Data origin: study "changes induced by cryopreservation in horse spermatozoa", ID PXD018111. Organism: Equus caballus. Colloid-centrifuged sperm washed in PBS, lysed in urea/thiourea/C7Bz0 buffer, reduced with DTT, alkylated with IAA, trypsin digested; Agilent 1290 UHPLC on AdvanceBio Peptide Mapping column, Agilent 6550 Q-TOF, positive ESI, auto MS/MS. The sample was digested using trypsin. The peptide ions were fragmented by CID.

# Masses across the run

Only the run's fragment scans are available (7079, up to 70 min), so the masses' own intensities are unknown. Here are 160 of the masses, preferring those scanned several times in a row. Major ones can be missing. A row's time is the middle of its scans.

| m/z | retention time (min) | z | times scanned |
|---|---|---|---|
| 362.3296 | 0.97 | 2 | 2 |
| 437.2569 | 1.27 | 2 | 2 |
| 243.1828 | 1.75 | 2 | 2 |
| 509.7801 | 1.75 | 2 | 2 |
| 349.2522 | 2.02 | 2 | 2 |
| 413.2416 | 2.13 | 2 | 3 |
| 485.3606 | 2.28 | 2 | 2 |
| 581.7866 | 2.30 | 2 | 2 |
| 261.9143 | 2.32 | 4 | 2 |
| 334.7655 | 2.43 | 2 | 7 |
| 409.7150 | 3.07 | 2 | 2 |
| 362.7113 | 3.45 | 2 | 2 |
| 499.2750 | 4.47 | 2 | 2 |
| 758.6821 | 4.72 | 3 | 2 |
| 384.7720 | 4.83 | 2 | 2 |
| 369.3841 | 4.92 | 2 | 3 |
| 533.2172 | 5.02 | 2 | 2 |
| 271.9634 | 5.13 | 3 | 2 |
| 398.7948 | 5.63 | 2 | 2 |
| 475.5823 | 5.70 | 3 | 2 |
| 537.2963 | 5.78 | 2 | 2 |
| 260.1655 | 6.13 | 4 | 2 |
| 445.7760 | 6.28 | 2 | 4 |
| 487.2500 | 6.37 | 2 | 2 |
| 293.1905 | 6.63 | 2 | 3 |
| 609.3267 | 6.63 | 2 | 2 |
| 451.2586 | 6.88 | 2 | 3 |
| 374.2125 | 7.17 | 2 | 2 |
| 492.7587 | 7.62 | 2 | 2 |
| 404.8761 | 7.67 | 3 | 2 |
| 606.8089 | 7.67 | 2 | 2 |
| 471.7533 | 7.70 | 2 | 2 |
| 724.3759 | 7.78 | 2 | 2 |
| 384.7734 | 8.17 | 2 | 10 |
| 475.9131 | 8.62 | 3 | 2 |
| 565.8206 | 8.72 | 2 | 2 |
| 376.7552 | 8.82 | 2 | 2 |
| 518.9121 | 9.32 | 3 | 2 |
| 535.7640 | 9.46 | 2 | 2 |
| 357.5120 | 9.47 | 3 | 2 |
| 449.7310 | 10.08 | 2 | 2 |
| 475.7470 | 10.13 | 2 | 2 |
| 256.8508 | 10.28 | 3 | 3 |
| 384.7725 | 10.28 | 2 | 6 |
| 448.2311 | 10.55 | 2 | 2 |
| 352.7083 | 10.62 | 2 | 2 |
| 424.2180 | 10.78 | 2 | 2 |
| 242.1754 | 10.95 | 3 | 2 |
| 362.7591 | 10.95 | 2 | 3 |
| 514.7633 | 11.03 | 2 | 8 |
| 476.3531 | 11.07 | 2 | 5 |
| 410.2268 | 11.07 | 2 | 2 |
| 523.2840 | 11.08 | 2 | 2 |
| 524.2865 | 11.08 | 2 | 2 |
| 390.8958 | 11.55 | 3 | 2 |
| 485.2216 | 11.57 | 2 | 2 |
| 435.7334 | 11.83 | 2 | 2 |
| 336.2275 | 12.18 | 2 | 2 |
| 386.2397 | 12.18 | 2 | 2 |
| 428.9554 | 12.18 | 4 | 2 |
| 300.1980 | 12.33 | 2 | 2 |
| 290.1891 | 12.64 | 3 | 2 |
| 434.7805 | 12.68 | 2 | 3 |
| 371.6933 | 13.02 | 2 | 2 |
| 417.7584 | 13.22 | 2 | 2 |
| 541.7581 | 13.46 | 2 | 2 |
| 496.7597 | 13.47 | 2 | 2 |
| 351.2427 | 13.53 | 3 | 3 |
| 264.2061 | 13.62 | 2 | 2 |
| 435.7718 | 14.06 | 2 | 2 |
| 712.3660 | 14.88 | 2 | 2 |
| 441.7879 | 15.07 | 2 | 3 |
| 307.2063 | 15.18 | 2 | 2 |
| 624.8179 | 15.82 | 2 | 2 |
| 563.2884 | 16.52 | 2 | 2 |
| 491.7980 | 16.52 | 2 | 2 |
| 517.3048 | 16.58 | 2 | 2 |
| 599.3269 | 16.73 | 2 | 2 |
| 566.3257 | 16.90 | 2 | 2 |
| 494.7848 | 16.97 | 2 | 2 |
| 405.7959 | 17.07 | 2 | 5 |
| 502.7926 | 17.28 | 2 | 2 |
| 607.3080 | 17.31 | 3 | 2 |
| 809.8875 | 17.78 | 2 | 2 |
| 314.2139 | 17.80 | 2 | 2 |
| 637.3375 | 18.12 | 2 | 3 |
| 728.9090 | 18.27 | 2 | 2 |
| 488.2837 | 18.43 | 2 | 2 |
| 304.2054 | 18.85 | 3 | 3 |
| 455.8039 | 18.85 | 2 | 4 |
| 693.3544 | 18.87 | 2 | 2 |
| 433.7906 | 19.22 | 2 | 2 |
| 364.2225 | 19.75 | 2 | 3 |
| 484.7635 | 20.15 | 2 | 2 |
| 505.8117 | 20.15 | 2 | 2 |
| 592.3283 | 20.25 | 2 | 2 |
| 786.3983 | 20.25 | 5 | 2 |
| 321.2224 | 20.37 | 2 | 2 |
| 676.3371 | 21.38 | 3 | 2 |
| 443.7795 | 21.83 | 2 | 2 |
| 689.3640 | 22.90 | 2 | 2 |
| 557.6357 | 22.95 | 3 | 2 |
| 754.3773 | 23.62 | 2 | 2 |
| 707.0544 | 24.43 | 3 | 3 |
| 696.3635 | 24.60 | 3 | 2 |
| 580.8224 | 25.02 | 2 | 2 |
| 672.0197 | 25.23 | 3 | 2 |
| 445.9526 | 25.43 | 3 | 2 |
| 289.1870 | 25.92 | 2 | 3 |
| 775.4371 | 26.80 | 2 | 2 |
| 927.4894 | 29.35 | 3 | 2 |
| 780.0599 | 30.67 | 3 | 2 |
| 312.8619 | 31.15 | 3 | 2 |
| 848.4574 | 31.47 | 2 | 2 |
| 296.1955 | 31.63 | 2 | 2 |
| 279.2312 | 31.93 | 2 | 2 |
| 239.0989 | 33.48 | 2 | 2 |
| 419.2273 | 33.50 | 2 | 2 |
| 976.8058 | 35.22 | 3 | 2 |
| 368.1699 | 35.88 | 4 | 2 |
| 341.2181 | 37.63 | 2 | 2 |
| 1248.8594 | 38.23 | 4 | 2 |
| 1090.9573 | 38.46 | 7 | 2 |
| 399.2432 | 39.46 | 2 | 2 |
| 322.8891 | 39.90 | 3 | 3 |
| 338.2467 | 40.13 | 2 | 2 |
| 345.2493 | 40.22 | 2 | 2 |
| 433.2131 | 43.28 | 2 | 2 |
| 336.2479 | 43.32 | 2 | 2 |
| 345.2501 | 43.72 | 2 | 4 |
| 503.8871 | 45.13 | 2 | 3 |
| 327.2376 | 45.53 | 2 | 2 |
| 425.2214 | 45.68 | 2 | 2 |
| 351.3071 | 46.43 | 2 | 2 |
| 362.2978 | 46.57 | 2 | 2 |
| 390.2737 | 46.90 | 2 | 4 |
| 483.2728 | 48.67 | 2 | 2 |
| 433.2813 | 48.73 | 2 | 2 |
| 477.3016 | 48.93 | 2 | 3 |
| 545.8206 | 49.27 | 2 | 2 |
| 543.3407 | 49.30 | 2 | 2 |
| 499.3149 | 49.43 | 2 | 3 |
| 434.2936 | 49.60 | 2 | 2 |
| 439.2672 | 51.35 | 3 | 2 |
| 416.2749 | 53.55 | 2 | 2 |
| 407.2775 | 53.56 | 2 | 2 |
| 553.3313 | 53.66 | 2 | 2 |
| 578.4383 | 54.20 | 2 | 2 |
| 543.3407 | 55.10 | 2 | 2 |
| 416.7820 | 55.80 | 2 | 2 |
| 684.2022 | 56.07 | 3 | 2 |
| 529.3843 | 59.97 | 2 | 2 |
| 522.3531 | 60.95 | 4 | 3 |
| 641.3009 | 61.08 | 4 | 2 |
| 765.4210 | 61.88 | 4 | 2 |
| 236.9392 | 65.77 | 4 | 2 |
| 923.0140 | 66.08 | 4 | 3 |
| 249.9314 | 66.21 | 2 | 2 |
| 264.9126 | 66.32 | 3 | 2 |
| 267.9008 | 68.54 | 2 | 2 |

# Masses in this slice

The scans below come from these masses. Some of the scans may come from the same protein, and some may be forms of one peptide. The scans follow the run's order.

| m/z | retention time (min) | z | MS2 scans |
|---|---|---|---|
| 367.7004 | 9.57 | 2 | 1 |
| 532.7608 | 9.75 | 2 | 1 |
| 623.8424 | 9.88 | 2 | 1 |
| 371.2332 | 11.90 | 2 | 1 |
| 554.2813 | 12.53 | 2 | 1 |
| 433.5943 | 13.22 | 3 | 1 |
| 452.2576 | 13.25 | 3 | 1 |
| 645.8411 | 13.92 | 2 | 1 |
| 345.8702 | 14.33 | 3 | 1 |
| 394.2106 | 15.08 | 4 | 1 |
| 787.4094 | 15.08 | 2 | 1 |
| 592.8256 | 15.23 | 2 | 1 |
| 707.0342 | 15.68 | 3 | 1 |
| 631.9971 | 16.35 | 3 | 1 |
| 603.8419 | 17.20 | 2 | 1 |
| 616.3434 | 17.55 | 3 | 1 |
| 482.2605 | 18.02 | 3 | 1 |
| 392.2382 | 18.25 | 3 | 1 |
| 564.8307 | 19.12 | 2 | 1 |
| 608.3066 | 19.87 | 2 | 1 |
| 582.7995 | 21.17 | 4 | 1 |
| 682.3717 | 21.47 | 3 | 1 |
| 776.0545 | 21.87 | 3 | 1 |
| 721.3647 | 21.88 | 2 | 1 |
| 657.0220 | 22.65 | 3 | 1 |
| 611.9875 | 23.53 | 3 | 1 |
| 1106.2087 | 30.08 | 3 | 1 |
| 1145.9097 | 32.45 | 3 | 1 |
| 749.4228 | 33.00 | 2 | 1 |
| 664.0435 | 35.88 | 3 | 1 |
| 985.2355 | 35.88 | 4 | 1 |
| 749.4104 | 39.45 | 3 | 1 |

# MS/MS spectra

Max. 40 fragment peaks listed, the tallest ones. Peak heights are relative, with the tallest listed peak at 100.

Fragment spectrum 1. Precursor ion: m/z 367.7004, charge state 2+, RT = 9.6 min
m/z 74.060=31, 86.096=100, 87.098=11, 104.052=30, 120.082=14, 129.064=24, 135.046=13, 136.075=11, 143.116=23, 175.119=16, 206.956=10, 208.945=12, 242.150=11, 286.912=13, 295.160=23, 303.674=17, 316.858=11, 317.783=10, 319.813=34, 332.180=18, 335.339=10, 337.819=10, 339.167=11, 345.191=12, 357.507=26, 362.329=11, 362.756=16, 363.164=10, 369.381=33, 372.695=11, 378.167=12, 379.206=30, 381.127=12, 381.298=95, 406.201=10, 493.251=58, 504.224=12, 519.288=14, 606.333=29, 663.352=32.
Annotation:
| m/z | ion |
|---|---|
| 175.119 | y1 |
| 379.206 | y3 |
| 493.251 | y4 |
| 606.333 | y5 |
| 303.674 | y5 2+ |
| 663.352 | y6 |
| 332.180 | y6 2+ |
| 129.064 | b2 |
| 242.150 | b3 |
| 295.160 | y5-NH3 2+ |
| 339.167 | b4-NH3 |
| 86.096 | immonium L/I |
| 120.082 | immonium F |
| 87.098 | immonium L/I iso1 |
Best hit: AGLNGFR
Probability: 95%
Could also be: none
From: Sperm acrosome associated 5 (LOC100061578, F6YP75)

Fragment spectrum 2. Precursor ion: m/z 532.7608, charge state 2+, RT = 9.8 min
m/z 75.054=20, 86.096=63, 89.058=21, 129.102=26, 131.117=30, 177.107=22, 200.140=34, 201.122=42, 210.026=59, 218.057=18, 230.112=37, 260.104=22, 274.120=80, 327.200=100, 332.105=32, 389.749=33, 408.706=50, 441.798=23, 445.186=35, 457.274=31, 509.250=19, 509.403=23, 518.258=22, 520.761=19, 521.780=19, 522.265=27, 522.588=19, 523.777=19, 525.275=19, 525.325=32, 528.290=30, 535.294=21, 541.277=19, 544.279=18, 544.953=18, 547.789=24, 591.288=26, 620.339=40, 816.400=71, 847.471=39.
Annotation:
| m/z | ion |
|---|---|
| 230.112 | y2 |
| 457.274 | y4 |
| 620.339 | y5 |
| 847.471 | y7 |
| 218.057 | b2 |
| 332.105 | b3 |
| 445.186 | b4 |
| 86.096 | immonium L/I |
Best hit: GC[+57.0215]NLYVKPN
Probability: 98%
Could also be: none
From: Sperm acrosome associated 5 (LOC100061578, F6YP75)

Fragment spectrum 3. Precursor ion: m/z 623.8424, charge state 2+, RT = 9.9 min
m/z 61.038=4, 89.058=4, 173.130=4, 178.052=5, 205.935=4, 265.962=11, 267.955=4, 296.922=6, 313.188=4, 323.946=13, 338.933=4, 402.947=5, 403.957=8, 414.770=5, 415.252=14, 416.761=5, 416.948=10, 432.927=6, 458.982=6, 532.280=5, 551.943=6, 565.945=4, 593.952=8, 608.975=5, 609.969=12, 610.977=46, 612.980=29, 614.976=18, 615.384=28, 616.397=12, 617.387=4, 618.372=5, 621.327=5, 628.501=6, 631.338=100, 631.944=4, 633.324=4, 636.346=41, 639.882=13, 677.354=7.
Annotation:
| m/z | ion |
|---|---|
| 677.354 | y7 |
| 313.188 | b3 |
Best hit: LAQASVTSGVASR
Probability: 60%
Could also be: none
From: IQ domain-containing protein N (A0A9L0S995), if the peptide is right

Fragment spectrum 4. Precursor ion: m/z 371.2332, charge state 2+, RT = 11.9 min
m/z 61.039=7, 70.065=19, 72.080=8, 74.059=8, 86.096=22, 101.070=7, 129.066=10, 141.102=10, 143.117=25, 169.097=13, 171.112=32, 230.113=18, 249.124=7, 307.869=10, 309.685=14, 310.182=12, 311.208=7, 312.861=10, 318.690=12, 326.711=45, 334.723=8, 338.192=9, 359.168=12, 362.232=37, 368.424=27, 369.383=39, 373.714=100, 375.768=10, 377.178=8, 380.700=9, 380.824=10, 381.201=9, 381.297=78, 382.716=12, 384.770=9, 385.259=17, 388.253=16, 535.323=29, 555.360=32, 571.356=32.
Annotation: none
Best hit: not identified

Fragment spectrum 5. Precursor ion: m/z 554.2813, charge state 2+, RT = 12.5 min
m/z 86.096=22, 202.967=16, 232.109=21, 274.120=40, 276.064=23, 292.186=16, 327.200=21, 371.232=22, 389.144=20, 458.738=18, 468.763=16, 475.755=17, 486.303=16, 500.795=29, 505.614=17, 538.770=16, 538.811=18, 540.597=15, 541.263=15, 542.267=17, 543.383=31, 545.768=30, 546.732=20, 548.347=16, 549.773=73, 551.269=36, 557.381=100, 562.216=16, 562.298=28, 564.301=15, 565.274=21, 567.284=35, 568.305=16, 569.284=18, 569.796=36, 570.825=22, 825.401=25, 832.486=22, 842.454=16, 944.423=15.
Annotation:
| m/z | ion |
|---|---|
| 832.486 | y7 |
| 276.064 | b2 |
| 389.144 | b3 |
| 371.232 | y3-H2O |
| 944.423 | b8-NH3 |
| 545.768 | precursor-NH3 2+ |
| 86.096 | immonium L/I |
Best hit: C[+57.0215]DLAMKLEK
Probability: 80%
Could also be: none
From: Sperm acrosome associated 5 (LOC100061578, F6YP75), if the peptide is right

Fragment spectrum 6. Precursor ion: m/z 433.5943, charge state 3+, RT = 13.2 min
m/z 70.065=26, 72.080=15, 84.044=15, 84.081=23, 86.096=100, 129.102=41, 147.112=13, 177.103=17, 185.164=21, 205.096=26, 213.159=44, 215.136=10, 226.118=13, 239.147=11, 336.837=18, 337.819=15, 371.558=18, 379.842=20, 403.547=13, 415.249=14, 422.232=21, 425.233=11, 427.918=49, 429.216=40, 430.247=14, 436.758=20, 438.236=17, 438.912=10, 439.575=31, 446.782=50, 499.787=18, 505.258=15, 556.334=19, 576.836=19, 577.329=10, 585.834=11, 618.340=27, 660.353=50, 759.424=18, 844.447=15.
Annotation:
| m/z | ion |
|---|---|
| 147.112 | y1 |
| 505.258 | y4 |
| 618.340 | y5 |
| 422.232 | y7 2+ |
| 585.834 | y10 2+ |
| 576.836 | b10 2+ |
| 129.102 | y1-H2O |
| 577.329 | y10-NH3 2+ |
| 427.918 | precursor-NH3 3+ |
| 70.065 | immonium P |
| 84.044 | immonium Q-NH3 |
| 84.081 | immonium K-NH3 |
| 86.096 | immonium L/I |
Best hit: KTLLPQLDKDK
Probability: 98%
Could also be: none
From: IQ domain-containing protein N (A0A9L0S995)

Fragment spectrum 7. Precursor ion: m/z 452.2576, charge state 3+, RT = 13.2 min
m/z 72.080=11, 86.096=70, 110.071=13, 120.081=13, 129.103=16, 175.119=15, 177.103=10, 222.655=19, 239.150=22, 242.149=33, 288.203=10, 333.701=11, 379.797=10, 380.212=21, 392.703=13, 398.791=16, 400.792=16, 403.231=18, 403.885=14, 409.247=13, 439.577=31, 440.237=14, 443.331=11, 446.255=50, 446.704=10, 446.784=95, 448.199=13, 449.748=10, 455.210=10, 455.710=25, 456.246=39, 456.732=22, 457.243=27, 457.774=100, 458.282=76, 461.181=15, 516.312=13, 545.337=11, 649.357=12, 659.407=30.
Annotation:
| m/z | ion |
|---|---|
| 175.119 | y1 |
| 403.231 | y7 2+ |
| 409.247 | y11 3+ |
| 649.357 | b6 |
| 446.255 | precursor-H2O 3+ |
| 72.080 | immonium V |
| 86.096 | immonium L/I |
| 110.071 | immonium H |
| 120.081 | immonium F |
Best hit: EHIIGVFGAQKR
Probability: 45%
Could also be: none
From: Jacalin-type lectin domain-containing protein (A0A3Q2GVZ5), if the peptide is right

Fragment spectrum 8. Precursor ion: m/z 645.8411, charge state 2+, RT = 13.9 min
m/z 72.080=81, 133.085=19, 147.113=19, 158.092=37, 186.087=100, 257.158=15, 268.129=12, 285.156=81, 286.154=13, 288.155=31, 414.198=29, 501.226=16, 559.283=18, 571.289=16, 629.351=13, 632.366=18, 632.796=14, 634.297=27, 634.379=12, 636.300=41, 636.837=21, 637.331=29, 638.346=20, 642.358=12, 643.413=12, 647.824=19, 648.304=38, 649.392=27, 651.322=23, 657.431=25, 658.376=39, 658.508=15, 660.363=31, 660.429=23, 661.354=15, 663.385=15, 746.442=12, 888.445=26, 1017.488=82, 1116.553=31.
Annotation:
| m/z | ion |
|---|---|
| 147.113 | y1 |
| 746.442 | y8 |
| 414.198 | b4 |
| 268.129 | b3-H2O |
| 636.837 | precursor-H2O 2+ |
| 637.331 | precursor-NH3 2+ |
| 72.080 | immonium V |
Best hit: TPSQMLSGAAVTK
Probability: 90%
Could also be: none
From: IQ domain-containing protein N (A0A9L0S995)

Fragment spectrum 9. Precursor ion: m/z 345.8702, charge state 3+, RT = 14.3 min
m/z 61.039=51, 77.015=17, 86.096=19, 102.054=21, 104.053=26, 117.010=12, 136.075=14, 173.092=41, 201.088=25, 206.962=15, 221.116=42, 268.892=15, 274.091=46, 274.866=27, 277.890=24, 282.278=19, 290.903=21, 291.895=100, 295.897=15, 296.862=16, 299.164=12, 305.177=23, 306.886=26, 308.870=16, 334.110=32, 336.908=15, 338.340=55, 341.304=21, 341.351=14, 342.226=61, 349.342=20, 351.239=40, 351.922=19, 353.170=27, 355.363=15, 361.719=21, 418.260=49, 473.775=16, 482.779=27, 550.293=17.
Annotation:
| m/z | ion |
|---|---|
| 305.177 | y5 2+ |
| 361.719 | y6 2+ |
| 418.260 | y7 2+ |
| 482.779 | y8 2+ |
| 201.088 | b2 |
| 473.775 | y8-H2O 2+ |
| 173.092 | a2 |
| 86.096 | immonium L/I |
| 102.054 | immonium E |
Best hit: AELLHSLPR
Probability: 95%
Could also be: none
From: Actin like 9 (A0A3Q2HAZ2)

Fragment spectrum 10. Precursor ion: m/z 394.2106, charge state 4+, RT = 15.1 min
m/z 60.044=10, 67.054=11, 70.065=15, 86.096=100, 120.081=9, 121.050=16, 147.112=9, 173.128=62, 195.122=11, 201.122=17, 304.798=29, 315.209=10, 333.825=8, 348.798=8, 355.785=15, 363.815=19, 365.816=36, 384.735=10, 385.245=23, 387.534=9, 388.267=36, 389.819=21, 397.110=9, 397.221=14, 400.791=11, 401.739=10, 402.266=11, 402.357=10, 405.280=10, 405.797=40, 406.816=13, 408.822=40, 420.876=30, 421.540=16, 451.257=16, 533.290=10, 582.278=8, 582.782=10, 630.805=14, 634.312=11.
Annotation:
| m/z | ion |
|---|---|
| 147.112 | y1 |
| 582.278 | y10 2+ |
| 630.805 | y11 2+ |
| 420.876 | y11 3+ |
| 201.122 | b2 |
| 60.044 | a1 |
| 173.128 | a2 |
| 70.065 | immonium P |
| 86.096 | immonium L/I |
| 582.782 | y10 2+ iso1 |
Best hit: SIIPAIVHHSPDC[+57.0215]K
Probability: 90%
Could also be: none
From: L-lactate dehydrogenase (LDHC, A0A5F5PIH4)

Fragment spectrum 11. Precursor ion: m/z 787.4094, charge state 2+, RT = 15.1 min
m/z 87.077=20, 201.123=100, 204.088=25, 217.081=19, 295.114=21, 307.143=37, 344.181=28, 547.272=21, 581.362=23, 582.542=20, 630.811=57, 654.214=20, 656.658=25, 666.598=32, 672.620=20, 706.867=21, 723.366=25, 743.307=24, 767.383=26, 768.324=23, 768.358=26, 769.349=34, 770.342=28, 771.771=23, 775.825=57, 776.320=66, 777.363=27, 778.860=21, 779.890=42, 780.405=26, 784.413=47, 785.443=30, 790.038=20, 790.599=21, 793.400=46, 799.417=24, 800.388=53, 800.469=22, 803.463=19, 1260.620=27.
Annotation:
| m/z | ion |
|---|---|
| 307.143 | y2 |
| 743.307 | y6 |
| 1260.620 | y11 |
| 630.811 | y11 2+ |
| 201.123 | b2 |
Best hit: SIIPAIVHHSPDC[+57.0215]K
Probability: 90%
Could also be: none
From: L-lactate dehydrogenase (LDHC, A0A5F5PIH4)

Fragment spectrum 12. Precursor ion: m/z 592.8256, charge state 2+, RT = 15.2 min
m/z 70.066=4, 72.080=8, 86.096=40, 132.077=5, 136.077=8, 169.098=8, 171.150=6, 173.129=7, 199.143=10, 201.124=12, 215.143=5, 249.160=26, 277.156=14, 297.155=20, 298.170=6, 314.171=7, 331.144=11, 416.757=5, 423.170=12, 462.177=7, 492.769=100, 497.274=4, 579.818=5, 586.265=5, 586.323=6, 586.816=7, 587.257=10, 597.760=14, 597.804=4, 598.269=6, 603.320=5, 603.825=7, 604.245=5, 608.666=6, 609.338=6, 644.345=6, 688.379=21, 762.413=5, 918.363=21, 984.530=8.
Annotation:
| m/z | ion |
|---|---|
| 688.379 | y6 |
| 984.530 | y9 |
| 492.769 | y9 2+ |
| 201.124 | b2 |
| 497.274 | b5 |
| 173.129 | a2 |
| 169.098 | int. PA |
| 297.155 | int. PAQ |
| 70.066 | immonium P |
| 72.080 | immonium V |
| 86.096 | immonium L/I |
Best hit: SLPAQPVMVSR
Probability: 60%
Could also be: none
From: IQ domain-containing protein N (A0A9L0S995), if the peptide is right

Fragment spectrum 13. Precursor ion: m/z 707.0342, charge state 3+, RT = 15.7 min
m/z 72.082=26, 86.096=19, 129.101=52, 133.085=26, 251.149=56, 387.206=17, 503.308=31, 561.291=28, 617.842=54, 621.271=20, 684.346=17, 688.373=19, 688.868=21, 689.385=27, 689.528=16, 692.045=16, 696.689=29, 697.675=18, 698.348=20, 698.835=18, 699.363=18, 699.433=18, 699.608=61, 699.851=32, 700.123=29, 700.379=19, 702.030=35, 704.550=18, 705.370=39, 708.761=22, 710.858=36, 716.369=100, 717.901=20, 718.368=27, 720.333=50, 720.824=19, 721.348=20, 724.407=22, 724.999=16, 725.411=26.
Annotation:
| m/z | ion |
|---|---|
| 724.407 | y6 |
| 561.291 | y9 2+ |
| 617.842 | y10 2+ |
| 698.348 | b12 2+ |
| 72.082 | immonium V |
| 86.096 | immonium L/I |
Best hit: KVNLEEGDIPYHPPQQVR
Probability: 60%
Could also be: none
From: IQ domain-containing protein N (A0A9L0S995), if the peptide is right

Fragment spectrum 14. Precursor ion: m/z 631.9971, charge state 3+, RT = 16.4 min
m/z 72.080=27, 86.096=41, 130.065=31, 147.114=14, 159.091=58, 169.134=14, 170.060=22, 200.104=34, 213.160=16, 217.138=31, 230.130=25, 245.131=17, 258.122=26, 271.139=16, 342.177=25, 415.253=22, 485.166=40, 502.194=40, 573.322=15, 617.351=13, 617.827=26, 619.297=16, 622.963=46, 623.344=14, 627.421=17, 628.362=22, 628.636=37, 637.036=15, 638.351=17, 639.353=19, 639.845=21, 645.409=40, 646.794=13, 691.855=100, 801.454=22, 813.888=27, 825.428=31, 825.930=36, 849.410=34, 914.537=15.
Annotation:
| m/z | ion |
|---|---|
| 147.114 | y1 |
| 825.428 | y13 2+ |
| 245.131 | b2 |
| 825.930 | b13 2+ |
| 217.138 | a2 |
| 86.096 | immonium L/I |
Best hit: LMNLQC[+57.0215]IHEQLNRPK
Probability: 60%
Could also be: none
From: Dynein axonemal heavy chain 17 (DNAH17, A0A9L0RG33), if the peptide is right

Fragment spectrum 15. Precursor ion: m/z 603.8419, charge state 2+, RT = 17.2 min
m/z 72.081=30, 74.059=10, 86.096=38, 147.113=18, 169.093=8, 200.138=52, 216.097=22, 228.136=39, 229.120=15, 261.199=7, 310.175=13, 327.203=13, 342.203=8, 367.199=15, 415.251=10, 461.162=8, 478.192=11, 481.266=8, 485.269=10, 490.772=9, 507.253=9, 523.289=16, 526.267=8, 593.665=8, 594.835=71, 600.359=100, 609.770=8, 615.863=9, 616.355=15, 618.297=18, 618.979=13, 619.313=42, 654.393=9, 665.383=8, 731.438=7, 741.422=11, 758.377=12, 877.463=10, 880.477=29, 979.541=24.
Annotation:
| m/z | ion |
|---|---|
| 147.113 | y1 |
| 665.383 | y5 |
| 880.477 | y8 |
| 979.541 | y9 |
| 228.136 | b2 |
| 327.203 | b3 |
| 481.266 | y9-H2O 2+ |
| 310.175 | b3-NH3 |
| 367.199 | b4-NH3 |
| 200.138 | a2 |
| 594.835 | precursor-H2O 2+ |
| 216.097 | int. GSA |
| 72.081 | immonium V |
| 86.096 | immonium L/I |
Best hit: QVVGSAYEIIK
Probability: 90%
Could also be: none
From: L-lactate dehydrogenase (LDHC, A0A5F5PIH4)

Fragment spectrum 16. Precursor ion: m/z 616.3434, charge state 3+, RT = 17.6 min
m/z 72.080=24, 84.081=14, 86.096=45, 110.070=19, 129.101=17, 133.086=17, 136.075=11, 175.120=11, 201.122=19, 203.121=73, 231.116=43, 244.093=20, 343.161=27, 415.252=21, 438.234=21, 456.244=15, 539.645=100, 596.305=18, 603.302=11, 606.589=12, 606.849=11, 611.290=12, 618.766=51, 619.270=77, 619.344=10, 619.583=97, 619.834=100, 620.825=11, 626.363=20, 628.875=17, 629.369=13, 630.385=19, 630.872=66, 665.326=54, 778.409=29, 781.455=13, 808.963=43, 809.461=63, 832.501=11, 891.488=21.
Annotation:
| m/z | ion |
|---|---|
| 626.363 | y5 |
| 808.963 | y15 2+ |
| 539.645 | y15 3+ |
| 231.116 | b2 |
| 129.101 | y1-H2O |
| 203.121 | a2 |
| 72.080 | immonium V |
| 84.081 | immonium K-NH3 |
| 86.096 | immonium L/I |
| 809.461 | y15 2+ iso1 |
Best hit: MVPANTPVQVIAPPERK
Probability: 60%
Could also be: none
From: Actin related protein T3 (ACTRT3, A0A3Q2HJJ5), if the peptide is right

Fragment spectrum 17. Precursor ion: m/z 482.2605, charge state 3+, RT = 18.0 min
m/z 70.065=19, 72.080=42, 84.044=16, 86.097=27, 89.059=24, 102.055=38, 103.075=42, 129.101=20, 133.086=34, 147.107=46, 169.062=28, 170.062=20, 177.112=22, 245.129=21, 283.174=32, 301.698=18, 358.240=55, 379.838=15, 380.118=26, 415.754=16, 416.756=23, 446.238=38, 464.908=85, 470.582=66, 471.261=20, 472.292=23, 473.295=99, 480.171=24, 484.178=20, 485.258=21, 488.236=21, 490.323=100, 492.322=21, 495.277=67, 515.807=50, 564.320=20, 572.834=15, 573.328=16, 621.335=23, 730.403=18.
Annotation:
| m/z | ion |
|---|---|
| 301.698 | y5 2+ |
| 358.240 | y6 2+ |
| 415.754 | y7 2+ |
| 472.292 | y8 2+ |
| 515.807 | y9 2+ |
| 572.834 | y10 2+ |
| 129.101 | y1-H2O |
| 564.320 | y10-NH3 2+ |
| 621.335 | y11-NH3 2+ |
| 169.062 | b2-H2O |
| 484.178 | b5-H2O |
| 102.055 | a1 |
| 72.080 | immonium V |
| 84.044 | immonium E-H2O |
| 86.097 | immonium L/I |
Best hit: EGNNSLDIKDLVK
Probability: 99%
Could also be: none
From: Calcium-binding tyrosine phosphorylation-regulated protein (CABYR, A0A3Q2H8I8)

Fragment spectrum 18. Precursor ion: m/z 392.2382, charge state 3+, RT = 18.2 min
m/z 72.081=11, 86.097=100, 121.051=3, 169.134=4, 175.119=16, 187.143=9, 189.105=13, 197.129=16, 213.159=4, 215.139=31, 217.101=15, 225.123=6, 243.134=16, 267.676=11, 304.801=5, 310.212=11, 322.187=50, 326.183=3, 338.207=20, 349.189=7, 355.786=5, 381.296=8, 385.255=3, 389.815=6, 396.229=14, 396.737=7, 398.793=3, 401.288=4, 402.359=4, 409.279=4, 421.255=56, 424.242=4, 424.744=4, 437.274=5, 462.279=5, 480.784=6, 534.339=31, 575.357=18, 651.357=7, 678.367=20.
Annotation:
| m/z | ion |
|---|---|
| 175.119 | y1 |
| 651.357 | y5 |
| 326.183 | y5 2+ |
| 424.242 | y7 2+ |
| 480.784 | y8 2+ |
| 215.139 | b2 |
| 197.129 | b2-H2O |
| 310.212 | b3-H2O |
| 187.143 | a2 |
| 72.081 | immonium V |
| 86.097 | immonium L/I |
Best hit: TLLPVPEHLR
Probability: 90%
Could also be: none
From: Dynein axonemal heavy chain 17 (DNAH17, A0A9L0RG33)

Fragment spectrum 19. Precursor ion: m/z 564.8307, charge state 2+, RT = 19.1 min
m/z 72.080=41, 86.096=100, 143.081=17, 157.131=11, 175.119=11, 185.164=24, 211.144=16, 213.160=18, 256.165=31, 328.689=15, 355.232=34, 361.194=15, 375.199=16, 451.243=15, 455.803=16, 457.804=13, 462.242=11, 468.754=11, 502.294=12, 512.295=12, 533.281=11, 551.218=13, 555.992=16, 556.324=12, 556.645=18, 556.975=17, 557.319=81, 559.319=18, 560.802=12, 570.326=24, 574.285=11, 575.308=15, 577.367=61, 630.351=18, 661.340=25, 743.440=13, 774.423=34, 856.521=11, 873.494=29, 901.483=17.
Annotation:
| m/z | ion |
|---|---|
| 175.119 | y1 |
| 361.194 | y2 |
| 462.242 | y3 |
| 533.281 | y4 |
| 661.340 | y5 |
| 774.423 | y6 |
| 873.494 | y7 |
| 143.081 | b2 |
| 256.165 | b3 |
| 355.232 | b4 |
| 185.164 | int. IV-CO |
| 213.160 | int. IV |
| 72.080 | immonium V |
| 86.096 | immonium L/I |
Best hit: AAIVIQATWR
Probability: 99%
Could also be: none
From: IQ domain-containing protein N (A0A9L0S995)

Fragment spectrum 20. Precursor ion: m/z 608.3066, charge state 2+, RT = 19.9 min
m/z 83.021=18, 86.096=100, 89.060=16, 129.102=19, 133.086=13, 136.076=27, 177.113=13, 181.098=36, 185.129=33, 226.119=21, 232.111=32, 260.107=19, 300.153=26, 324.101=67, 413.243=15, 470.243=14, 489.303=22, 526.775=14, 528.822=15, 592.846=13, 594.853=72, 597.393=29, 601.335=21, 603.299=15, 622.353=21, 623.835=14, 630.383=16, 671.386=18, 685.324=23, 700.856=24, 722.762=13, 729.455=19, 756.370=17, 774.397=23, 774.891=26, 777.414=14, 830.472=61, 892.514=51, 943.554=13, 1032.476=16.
Annotation:
| m/z | ion |
|---|---|
| 630.383 | y6 |
| 729.455 | y7 |
| 892.514 | y8 |
| 526.775 | y9 2+ |
| 324.101 | b2 |
| 129.102 | y1-H2O |
| 300.153 | int. ADL |
| 413.243 | int. ADLL |
| 86.096 | immonium L/I |
| 136.076 | immonium Y |
Best hit: YC[+57.0215]YVAADLLK
Probability: 90%
Could also be: none
From: Actin like 9 (A0A3Q2HAZ2)

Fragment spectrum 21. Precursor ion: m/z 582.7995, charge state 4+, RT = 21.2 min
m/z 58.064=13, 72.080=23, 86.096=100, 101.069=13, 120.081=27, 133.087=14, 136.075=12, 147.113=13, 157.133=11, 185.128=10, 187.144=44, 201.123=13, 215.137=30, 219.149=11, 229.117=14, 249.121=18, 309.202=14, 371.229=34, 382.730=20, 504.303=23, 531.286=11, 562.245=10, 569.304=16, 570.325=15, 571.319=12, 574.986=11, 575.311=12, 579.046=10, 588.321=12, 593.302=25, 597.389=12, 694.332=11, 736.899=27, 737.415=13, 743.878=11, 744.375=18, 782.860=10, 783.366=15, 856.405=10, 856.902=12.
Annotation:
| m/z | ion |
|---|---|
| 147.113 | y1 |
| 531.286 | y5 |
| 782.860 | y13 2+ |
| 856.405 | y14 2+ |
| 504.303 | b4 |
| 309.202 | b5 2+ |
| 382.730 | b6 2+ |
| 86.096 | immonium L/I |
| 101.069 | immonium Q |
| 120.081 | immonium F |
| 783.366 | y13 2+ iso1 |
| 856.902 | y14 2+ iso1 |
Best hit: IRPHIFFDDQMFHIQGAQK
Probability: 90%
Could also be: none
From: 5'-nucleotidase, cytosolic IB (NT5C1B, F7AJ59)

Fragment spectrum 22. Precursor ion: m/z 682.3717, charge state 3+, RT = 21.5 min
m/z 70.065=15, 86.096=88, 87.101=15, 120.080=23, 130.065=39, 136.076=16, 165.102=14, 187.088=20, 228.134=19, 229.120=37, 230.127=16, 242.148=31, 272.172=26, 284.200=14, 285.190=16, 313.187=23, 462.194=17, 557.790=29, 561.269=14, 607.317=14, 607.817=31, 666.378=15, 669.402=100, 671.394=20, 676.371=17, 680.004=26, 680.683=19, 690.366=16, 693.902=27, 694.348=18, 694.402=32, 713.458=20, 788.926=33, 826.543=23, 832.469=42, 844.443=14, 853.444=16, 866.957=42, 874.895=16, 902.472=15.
Annotation:
| m/z | ion |
|---|---|
| 669.402 | y6 |
| 832.469 | y7 |
| 866.957 | y15 2+ |
| 902.472 | y16 2+ |
| 242.148 | b3 |
| 313.187 | b4 |
| 557.790 | b11 2+ |
| 607.317 | b12 2+ |
| 285.190 | a4 |
| 676.371 | precursor-H2O 3+ |
| 228.134 | int. NI |
| 70.065 | immonium P |
| 86.096 | immonium L/I |
| 120.080 | immonium F |
| 136.076 | immonium Y |
Best hit: AGLAGSREPQFVYPNIIGR
Probability: 90%
Could also be: none
From: Actin related protein T3 (ACTRT3, A0A3Q2HJJ5)

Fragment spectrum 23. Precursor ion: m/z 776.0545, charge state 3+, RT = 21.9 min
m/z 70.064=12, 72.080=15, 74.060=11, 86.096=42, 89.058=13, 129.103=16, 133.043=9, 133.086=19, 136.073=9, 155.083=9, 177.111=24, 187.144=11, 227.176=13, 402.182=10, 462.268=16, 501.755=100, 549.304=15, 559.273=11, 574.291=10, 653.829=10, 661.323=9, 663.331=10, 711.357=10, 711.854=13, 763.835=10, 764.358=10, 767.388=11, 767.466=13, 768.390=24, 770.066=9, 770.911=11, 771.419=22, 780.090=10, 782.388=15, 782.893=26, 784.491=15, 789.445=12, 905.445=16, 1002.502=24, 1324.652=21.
Annotation:
| m/z | ion |
|---|---|
| 574.291 | y5 |
| 661.323 | y6 |
| 905.445 | y8 |
| 1002.502 | y9 |
| 501.755 | y9 2+ |
| 559.273 | y10 2+ |
| 1324.652 | b12 |
| 711.357 | b13 2+ |
| 653.829 | b12-H2O 2+ |
| 227.176 | int. LL |
| 70.064 | immonium P |
| 72.080 | immonium V |
| 74.060 | immonium T |
| 86.096 | immonium L/I |
| 711.854 | b13 2+ iso1 |
Best hit: VATQDHPLLFSDPPFSPSTNR
Probability: 90%
Could also be: none
From: Actin like 9 (A0A3Q2HAZ2)

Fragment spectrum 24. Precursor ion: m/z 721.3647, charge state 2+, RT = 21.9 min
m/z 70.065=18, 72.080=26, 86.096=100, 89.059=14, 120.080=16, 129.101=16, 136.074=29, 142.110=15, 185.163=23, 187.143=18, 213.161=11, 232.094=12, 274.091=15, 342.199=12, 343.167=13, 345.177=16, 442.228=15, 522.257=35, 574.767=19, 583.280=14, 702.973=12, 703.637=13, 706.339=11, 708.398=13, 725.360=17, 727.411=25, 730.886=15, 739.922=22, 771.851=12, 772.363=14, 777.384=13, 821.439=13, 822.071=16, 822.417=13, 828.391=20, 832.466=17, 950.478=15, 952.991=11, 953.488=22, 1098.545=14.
Annotation:
| m/z | ion |
|---|---|
| 522.257 | y4 |
| 821.439 | y7 |
| 950.478 | y8 |
| 232.094 | b3 |
| 345.177 | b4 |
| 129.101 | y1-H2O |
| 70.065 | immonium P |
| 72.080 | immonium V |
| 86.096 | immonium L/I |
| 120.080 | immonium F |
| 136.074 | immonium Y |
Best hit: SGSLFEVTVPDYK
Probability: 90%
Could also be: none
From: Dynein axonemal heavy chain 17 (DNAH17, A0A9L0RG33)

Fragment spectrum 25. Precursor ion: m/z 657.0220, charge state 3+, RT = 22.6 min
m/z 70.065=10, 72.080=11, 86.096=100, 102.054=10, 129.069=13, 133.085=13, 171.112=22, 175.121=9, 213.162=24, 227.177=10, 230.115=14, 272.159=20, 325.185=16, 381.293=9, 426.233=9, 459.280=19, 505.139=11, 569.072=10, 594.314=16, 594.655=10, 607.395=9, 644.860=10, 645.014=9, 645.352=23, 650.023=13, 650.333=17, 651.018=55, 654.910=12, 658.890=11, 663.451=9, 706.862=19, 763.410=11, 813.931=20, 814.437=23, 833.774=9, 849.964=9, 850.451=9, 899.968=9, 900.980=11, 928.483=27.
Annotation:
| m/z | ion |
|---|---|
| 175.121 | y1 |
| 650.333 | y11 2+ |
| 706.862 | y12 2+ |
| 763.410 | y13 2+ |
| 813.931 | y14 2+ |
| 899.968 | y16 2+ |
| 928.483 | y17 2+ |
| 171.112 | b2 |
| 272.159 | b3 |
| 325.185 | b4-H2O |
| 426.233 | b5-H2O |
| 651.018 | precursor-H2O 3+ |
| 72.080 | immonium V |
| 86.096 | immonium L/I |
| 102.054 | immonium E |
| 814.437 | y14 2+ iso1 |
Best hit: LGTATLLEVSHGLC[+57.0215]TLQR
Probability: 90%
Could also be: none
From: Dynein axonemal intermediate chain 2 (DNAI2, A0A5F5PTE5)

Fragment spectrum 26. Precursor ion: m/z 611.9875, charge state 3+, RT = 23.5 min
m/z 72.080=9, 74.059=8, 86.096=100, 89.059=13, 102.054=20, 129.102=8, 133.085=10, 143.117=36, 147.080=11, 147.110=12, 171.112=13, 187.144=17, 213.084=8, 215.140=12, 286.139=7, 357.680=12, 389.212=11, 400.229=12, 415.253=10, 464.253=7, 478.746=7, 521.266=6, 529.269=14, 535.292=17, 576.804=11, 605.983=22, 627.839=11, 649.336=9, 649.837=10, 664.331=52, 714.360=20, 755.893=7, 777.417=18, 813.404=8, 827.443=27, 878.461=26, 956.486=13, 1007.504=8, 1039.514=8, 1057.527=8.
Annotation:
| m/z | ion |
|---|---|
| 147.110 | y1 |
| 464.253 | y4 |
| 535.292 | y5 |
| 664.331 | y6 |
| 777.417 | y7 |
| 389.212 | y7 2+ |
| 878.461 | y8 |
| 1007.504 | y9 |
| 215.140 | b2 |
| 714.360 | b6 |
| 357.680 | b6 2+ |
| 827.443 | b7 |
| 956.486 | b8 |
| 478.746 | b8 2+ |
| 1057.527 | b9 |
| 529.269 | b9 2+ |
| 129.102 | y1-H2O |
| 1039.514 | b9-H2O |
| 576.804 | b10-H2O 2+ |
| 187.144 | a2 |
| 605.983 | precursor-H2O 3+ |
| 72.080 | immonium V |
| 74.059 | immonium T |
| 86.096 | immonium L/I |
| 102.054 | immonium E |
Best hit: TIRPMDIETIEASVMK
Probability: 99%
Could also be: none
From: Pyruvate dehydrogenase E1 component subunit beta (PDHB, A0A9L0THY9)

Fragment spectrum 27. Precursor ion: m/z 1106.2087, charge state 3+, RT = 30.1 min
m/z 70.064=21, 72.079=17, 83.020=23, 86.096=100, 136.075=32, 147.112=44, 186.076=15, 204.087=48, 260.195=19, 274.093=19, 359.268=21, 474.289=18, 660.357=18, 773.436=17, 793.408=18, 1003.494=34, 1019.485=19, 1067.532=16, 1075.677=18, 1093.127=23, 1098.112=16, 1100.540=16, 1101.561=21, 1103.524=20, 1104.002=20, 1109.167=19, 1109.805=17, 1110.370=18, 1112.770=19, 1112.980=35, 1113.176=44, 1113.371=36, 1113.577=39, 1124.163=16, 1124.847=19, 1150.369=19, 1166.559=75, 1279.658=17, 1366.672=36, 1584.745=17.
Annotation:
| m/z | ion |
|---|---|
| 147.112 | y1 |
| 260.195 | y2 |
| 359.268 | y3 |
| 474.289 | y4 |
| 660.357 | y6 |
| 773.436 | y7 |
| 1003.494 | y9 |
| 1166.559 | y10 |
| 1279.658 | y11 |
| 1366.672 | y12 |
| 1584.745 | y14 |
| 1019.485 | b19 2+ |
| 793.408 | b15-H2O 2+ |
| 1067.532 | b20-NH3 2+ |
| 1100.540 | precursor-NH3 3+ |
| 70.064 | immonium P |
| 72.079 | immonium V |
| 86.096 | immonium L/I |
| 136.075 | immonium Y |
Best hit: TEEKPIFSLDTIASAESMSIYDDIDADVLK
Probability: 90%
Could also be: none
From: ATP synthase subunit gamma (ATP5F1C, A0A3Q2HP00)

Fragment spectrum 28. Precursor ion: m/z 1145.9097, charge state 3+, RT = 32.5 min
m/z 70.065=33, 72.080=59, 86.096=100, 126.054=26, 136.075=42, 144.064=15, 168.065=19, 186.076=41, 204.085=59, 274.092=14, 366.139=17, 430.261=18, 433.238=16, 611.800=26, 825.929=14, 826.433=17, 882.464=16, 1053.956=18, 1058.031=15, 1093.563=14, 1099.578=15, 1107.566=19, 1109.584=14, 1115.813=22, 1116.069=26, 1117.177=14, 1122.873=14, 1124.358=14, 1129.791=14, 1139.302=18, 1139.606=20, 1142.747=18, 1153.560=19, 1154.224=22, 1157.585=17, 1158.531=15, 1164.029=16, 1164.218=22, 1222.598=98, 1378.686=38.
Annotation:
| m/z | ion |
|---|---|
| 433.238 | y4 |
| 1222.598 | y11 |
| 611.800 | y11 2+ |
| 1378.686 | y13 |
| 825.929 | b15 2+ |
| 882.464 | b16 2+ |
| 1058.031 | b19 2+ |
| 1107.566 | b20 2+ |
| 70.065 | immonium P |
| 72.080 | immonium V |
| 86.096 | immonium L/I |
| 136.075 | immonium Y |
| 826.433 | b15 2+ iso1 |
Best hit: SAIRDNNPVVVLENELMYGVPFELSSEAQSK
Probability: 60%
Could also be: none
From: Pyruvate dehydrogenase E1 component subunit beta (PDHB, A0A9L0THY9), if the peptide is right

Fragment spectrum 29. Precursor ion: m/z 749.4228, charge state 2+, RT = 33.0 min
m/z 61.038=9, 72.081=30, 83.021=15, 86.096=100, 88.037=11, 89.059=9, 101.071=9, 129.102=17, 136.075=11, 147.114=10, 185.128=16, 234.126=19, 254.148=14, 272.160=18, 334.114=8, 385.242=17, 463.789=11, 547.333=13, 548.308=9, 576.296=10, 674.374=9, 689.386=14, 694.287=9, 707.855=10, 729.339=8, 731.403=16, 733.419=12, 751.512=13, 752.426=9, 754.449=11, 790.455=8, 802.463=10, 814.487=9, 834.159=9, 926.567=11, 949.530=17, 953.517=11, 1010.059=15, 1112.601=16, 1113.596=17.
Annotation:
| m/z | ion |
|---|---|
| 147.114 | y1 |
| 576.296 | y5 |
| 689.386 | y6 |
| 802.463 | y7 |
| 949.530 | y8 |
| 1112.601 | y9 |
| 272.160 | b3 |
| 385.242 | b4 |
| 548.308 | b5 |
| 129.102 | y1-H2O |
| 254.148 | b3-H2O |
| 790.455 | b7-H2O |
| 86.096 | immonium L/I |
| 136.075 | immonium Y |
| 1113.596 | y9 iso1 |
Best hit: ASLLYFILSDLNK selected as M+1
Probability: 45%
Could also be: ASLLYFILNDLSK selected as M+1 (prob. 45%)
Another sequence also explains some of the peaks.

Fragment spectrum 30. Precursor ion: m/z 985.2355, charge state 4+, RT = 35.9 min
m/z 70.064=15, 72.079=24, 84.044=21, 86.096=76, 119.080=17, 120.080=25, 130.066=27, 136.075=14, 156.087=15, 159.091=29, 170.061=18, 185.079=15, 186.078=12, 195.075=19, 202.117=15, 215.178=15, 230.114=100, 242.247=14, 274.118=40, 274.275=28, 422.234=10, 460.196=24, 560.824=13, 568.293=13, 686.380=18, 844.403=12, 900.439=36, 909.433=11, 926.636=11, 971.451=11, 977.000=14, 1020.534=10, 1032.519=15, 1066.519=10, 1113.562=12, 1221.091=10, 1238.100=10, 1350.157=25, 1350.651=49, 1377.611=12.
Annotation:
| m/z | ion |
|---|---|
| 686.380 | y6 |
| 560.824 | y10 2+ |
| 1221.091 | y21 2+ |
| 274.118 | b2 |
| 460.196 | b3 |
| 844.403 | b7 |
| 70.064 | immonium P |
| 72.079 | immonium V |
| 84.044 | immonium E-H2O |
| 86.096 | immonium L/I |
| 159.091 | immonium W |
Best hit: SWWVGDIPVSGSLLTDWSQDTMNELHLAIPAEITR
Probability: 60%
Could also be: none
From: IZUMO family member 4 (IZUMO4, F6XSJ6), if the peptide is right

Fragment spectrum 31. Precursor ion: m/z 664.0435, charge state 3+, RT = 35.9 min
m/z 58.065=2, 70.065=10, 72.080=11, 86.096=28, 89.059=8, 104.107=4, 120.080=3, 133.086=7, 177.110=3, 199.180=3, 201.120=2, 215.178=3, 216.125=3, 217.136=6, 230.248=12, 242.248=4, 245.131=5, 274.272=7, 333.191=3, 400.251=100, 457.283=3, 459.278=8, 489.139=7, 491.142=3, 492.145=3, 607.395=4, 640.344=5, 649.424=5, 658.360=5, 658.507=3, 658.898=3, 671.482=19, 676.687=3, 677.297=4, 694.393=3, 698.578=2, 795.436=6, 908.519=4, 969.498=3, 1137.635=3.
Annotation:
| m/z | ion |
|---|---|
| 333.191 | y2 |
| 694.393 | y5 |
| 795.436 | y6 |
| 908.519 | y7 |
| 245.131 | b2 |
| 457.283 | b4 |
| 658.360 | b6 |
| 969.498 | b9 |
| 640.344 | b6-H2O |
| 217.136 | a2 |
| 70.065 | immonium P |
| 72.080 | immonium V |
| 86.096 | immonium L/I |
Best hit: MLIVSNPVDILTYVVWK
Probability: 99%
Could also be: none
From: L-lactate dehydrogenase (LDHC, A0A5F5PIH4)

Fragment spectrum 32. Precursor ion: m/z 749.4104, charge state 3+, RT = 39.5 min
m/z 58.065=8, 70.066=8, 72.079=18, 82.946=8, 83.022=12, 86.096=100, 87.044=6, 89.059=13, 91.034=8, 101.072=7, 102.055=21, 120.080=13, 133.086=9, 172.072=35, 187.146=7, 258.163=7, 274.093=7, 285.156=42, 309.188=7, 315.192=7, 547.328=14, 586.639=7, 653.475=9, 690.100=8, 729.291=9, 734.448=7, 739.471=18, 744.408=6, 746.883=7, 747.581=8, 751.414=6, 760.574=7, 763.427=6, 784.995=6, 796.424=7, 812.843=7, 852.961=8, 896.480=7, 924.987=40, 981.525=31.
Annotation:
| m/z | ion |
|---|---|
| 734.448 | y6 |
| 746.883 | y12 2+ |
| 796.424 | y13 2+ |
| 852.961 | y14 2+ |
| 896.480 | y15 2+ |
| 924.987 | y16 2+ |
| 981.525 | y17 2+ |
| 172.072 | b2 |
| 285.156 | b3 |
| 309.188 | y5-H2O 2+ |
| 72.079 | immonium V |
| 86.096 | immonium L/I |
| 102.055 | immonium E |
| 120.080 | immonium F |
Best hit: GNILGSLVTHIYDEVFELVK
Probability: 90%
Could also be: none
From: Dynein axonemal heavy chain 17 (DNAH17, A0A9L0RG33)

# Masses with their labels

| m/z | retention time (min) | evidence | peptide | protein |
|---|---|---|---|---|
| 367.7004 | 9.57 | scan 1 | AGLNGFR | Sperm acrosome associated 5 (F6YP75) |
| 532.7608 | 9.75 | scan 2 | GC[+57.0215]NLYVKPN | Sperm acrosome associated 5 (F6YP75) |
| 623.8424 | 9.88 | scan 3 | LAQASVTSGVASR (uncertain) | IQ domain-containing protein N (A0A9L0S995), if the peptide is right |
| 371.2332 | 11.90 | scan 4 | no label | - |
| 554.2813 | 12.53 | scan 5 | C[+57.0215]DLAMKLEK (uncertain) | Sperm acrosome associated 5 (F6YP75), if the peptide is right |
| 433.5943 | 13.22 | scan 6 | KTLLPQLDKDK | IQ domain-containing protein N (A0A9L0S995) |
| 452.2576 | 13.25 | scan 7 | EHIIGVFGAQKR (only a guess) | Jacalin-type lectin domain-containing protein (A0A3Q2GVZ5), if the peptide is right |
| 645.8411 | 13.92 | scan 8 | TPSQMLSGAAVTK | IQ domain-containing protein N (A0A9L0S995) |
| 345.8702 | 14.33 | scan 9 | AELLHSLPR | Actin like 9 (A0A3Q2HAZ2) |
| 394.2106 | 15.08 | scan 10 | SIIPAIVHHSPDC[+57.0215]K | LDHC |
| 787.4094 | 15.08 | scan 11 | SIIPAIVHHSPDC[+57.0215]K | LDHC |
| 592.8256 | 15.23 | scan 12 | SLPAQPVMVSR (uncertain) | IQ domain-containing protein N (A0A9L0S995), if the peptide is right |
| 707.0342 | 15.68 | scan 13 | KVNLEEGDIPYHPPQQVR (uncertain) | IQ domain-containing protein N (A0A9L0S995), if the peptide is right |
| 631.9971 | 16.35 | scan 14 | LMNLQC[+57.0215]IHEQLNRPK (uncertain) | DNAH17, if the peptide is right |
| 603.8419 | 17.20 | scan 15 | QVVGSAYEIIK | LDHC |
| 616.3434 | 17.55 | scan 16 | MVPANTPVQVIAPPERK (uncertain) | ACTRT3, if the peptide is right |
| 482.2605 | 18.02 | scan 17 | EGNNSLDIKDLVK | CABYR |
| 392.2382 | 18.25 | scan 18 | TLLPVPEHLR | DNAH17 |
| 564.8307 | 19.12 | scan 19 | AAIVIQATWR | IQ domain-containing protein N (A0A9L0S995) |
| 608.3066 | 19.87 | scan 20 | YC[+57.0215]YVAADLLK | Actin like 9 (A0A3Q2HAZ2) |
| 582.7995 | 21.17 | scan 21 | IRPHIFFDDQMFHIQGAQK | NT5C1B |
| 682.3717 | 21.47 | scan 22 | AGLAGSREPQFVYPNIIGR | ACTRT3 |
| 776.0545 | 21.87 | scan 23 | VATQDHPLLFSDPPFSPSTNR | Actin like 9 (A0A3Q2HAZ2) |
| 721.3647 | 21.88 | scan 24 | SGSLFEVTVPDYK | DNAH17 |
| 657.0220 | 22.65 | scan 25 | LGTATLLEVSHGLC[+57.0215]TLQR | DNAI2 |
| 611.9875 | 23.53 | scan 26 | TIRPMDIETIEASVMK | PDHB |
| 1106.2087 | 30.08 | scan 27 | TEEKPIFSLDTIASAESMSIYDDIDADVLK | ATP5F1C |
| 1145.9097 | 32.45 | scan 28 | SAIRDNNPVVVLENELMYGVPFELSSEAQSK (uncertain) | PDHB, if the peptide is right |
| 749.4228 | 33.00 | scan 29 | ASLLYFILSDLNK selected as M+1 (only a guess) | - |
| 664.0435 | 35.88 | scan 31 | MLIVSNPVDILTYVVWK | LDHC |
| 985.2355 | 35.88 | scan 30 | SWWVGDIPVSGSLLTDWSQDTMNELHLAIPAEITR (uncertain) | IZUMO4, if the peptide is right |
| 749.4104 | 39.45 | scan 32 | GNILGSLVTHIYDEVFELVK | DNAH17 |

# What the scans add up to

- Scans 1 and 2: 2 peptides of Sperm acrosome associated 5 (LOC100061578, F6YP75). These scans cover residues 36-42 and 146-154 of its 164 residues. Scan 5 may belong here too.
- Scans 6, 8 and 19: 3 peptides of IQ domain-containing protein N (A0A9L0S995). These scans cover residues 45-55, 618-630 and 3282-3291 of its 3469 residues. Scans 3, 12 and 13 may belong here too.
- Scans 9, 20 and 23: 3 peptides of Actin like 9 (A0A3Q2HAZ2). These scans cover residues 196-216, 315-324 and 400-408 of its 460 residues.
- Scans 10, 11, 15 and 31: 3 peptides of L-lactate dehydrogenase (LDHC, A0A5F5PIH4). These scans cover residues 119-149 and 233-243 of its 332 residues.
- Scans 18, 24 and 32: 3 peptides of Dynein axonemal heavy chain 17 (DNAH17, A0A9L0RG33). These scans cover residues 160-169, 448-467 and 1253-1265 of its 4452 residues. Scan 14 may belong here too.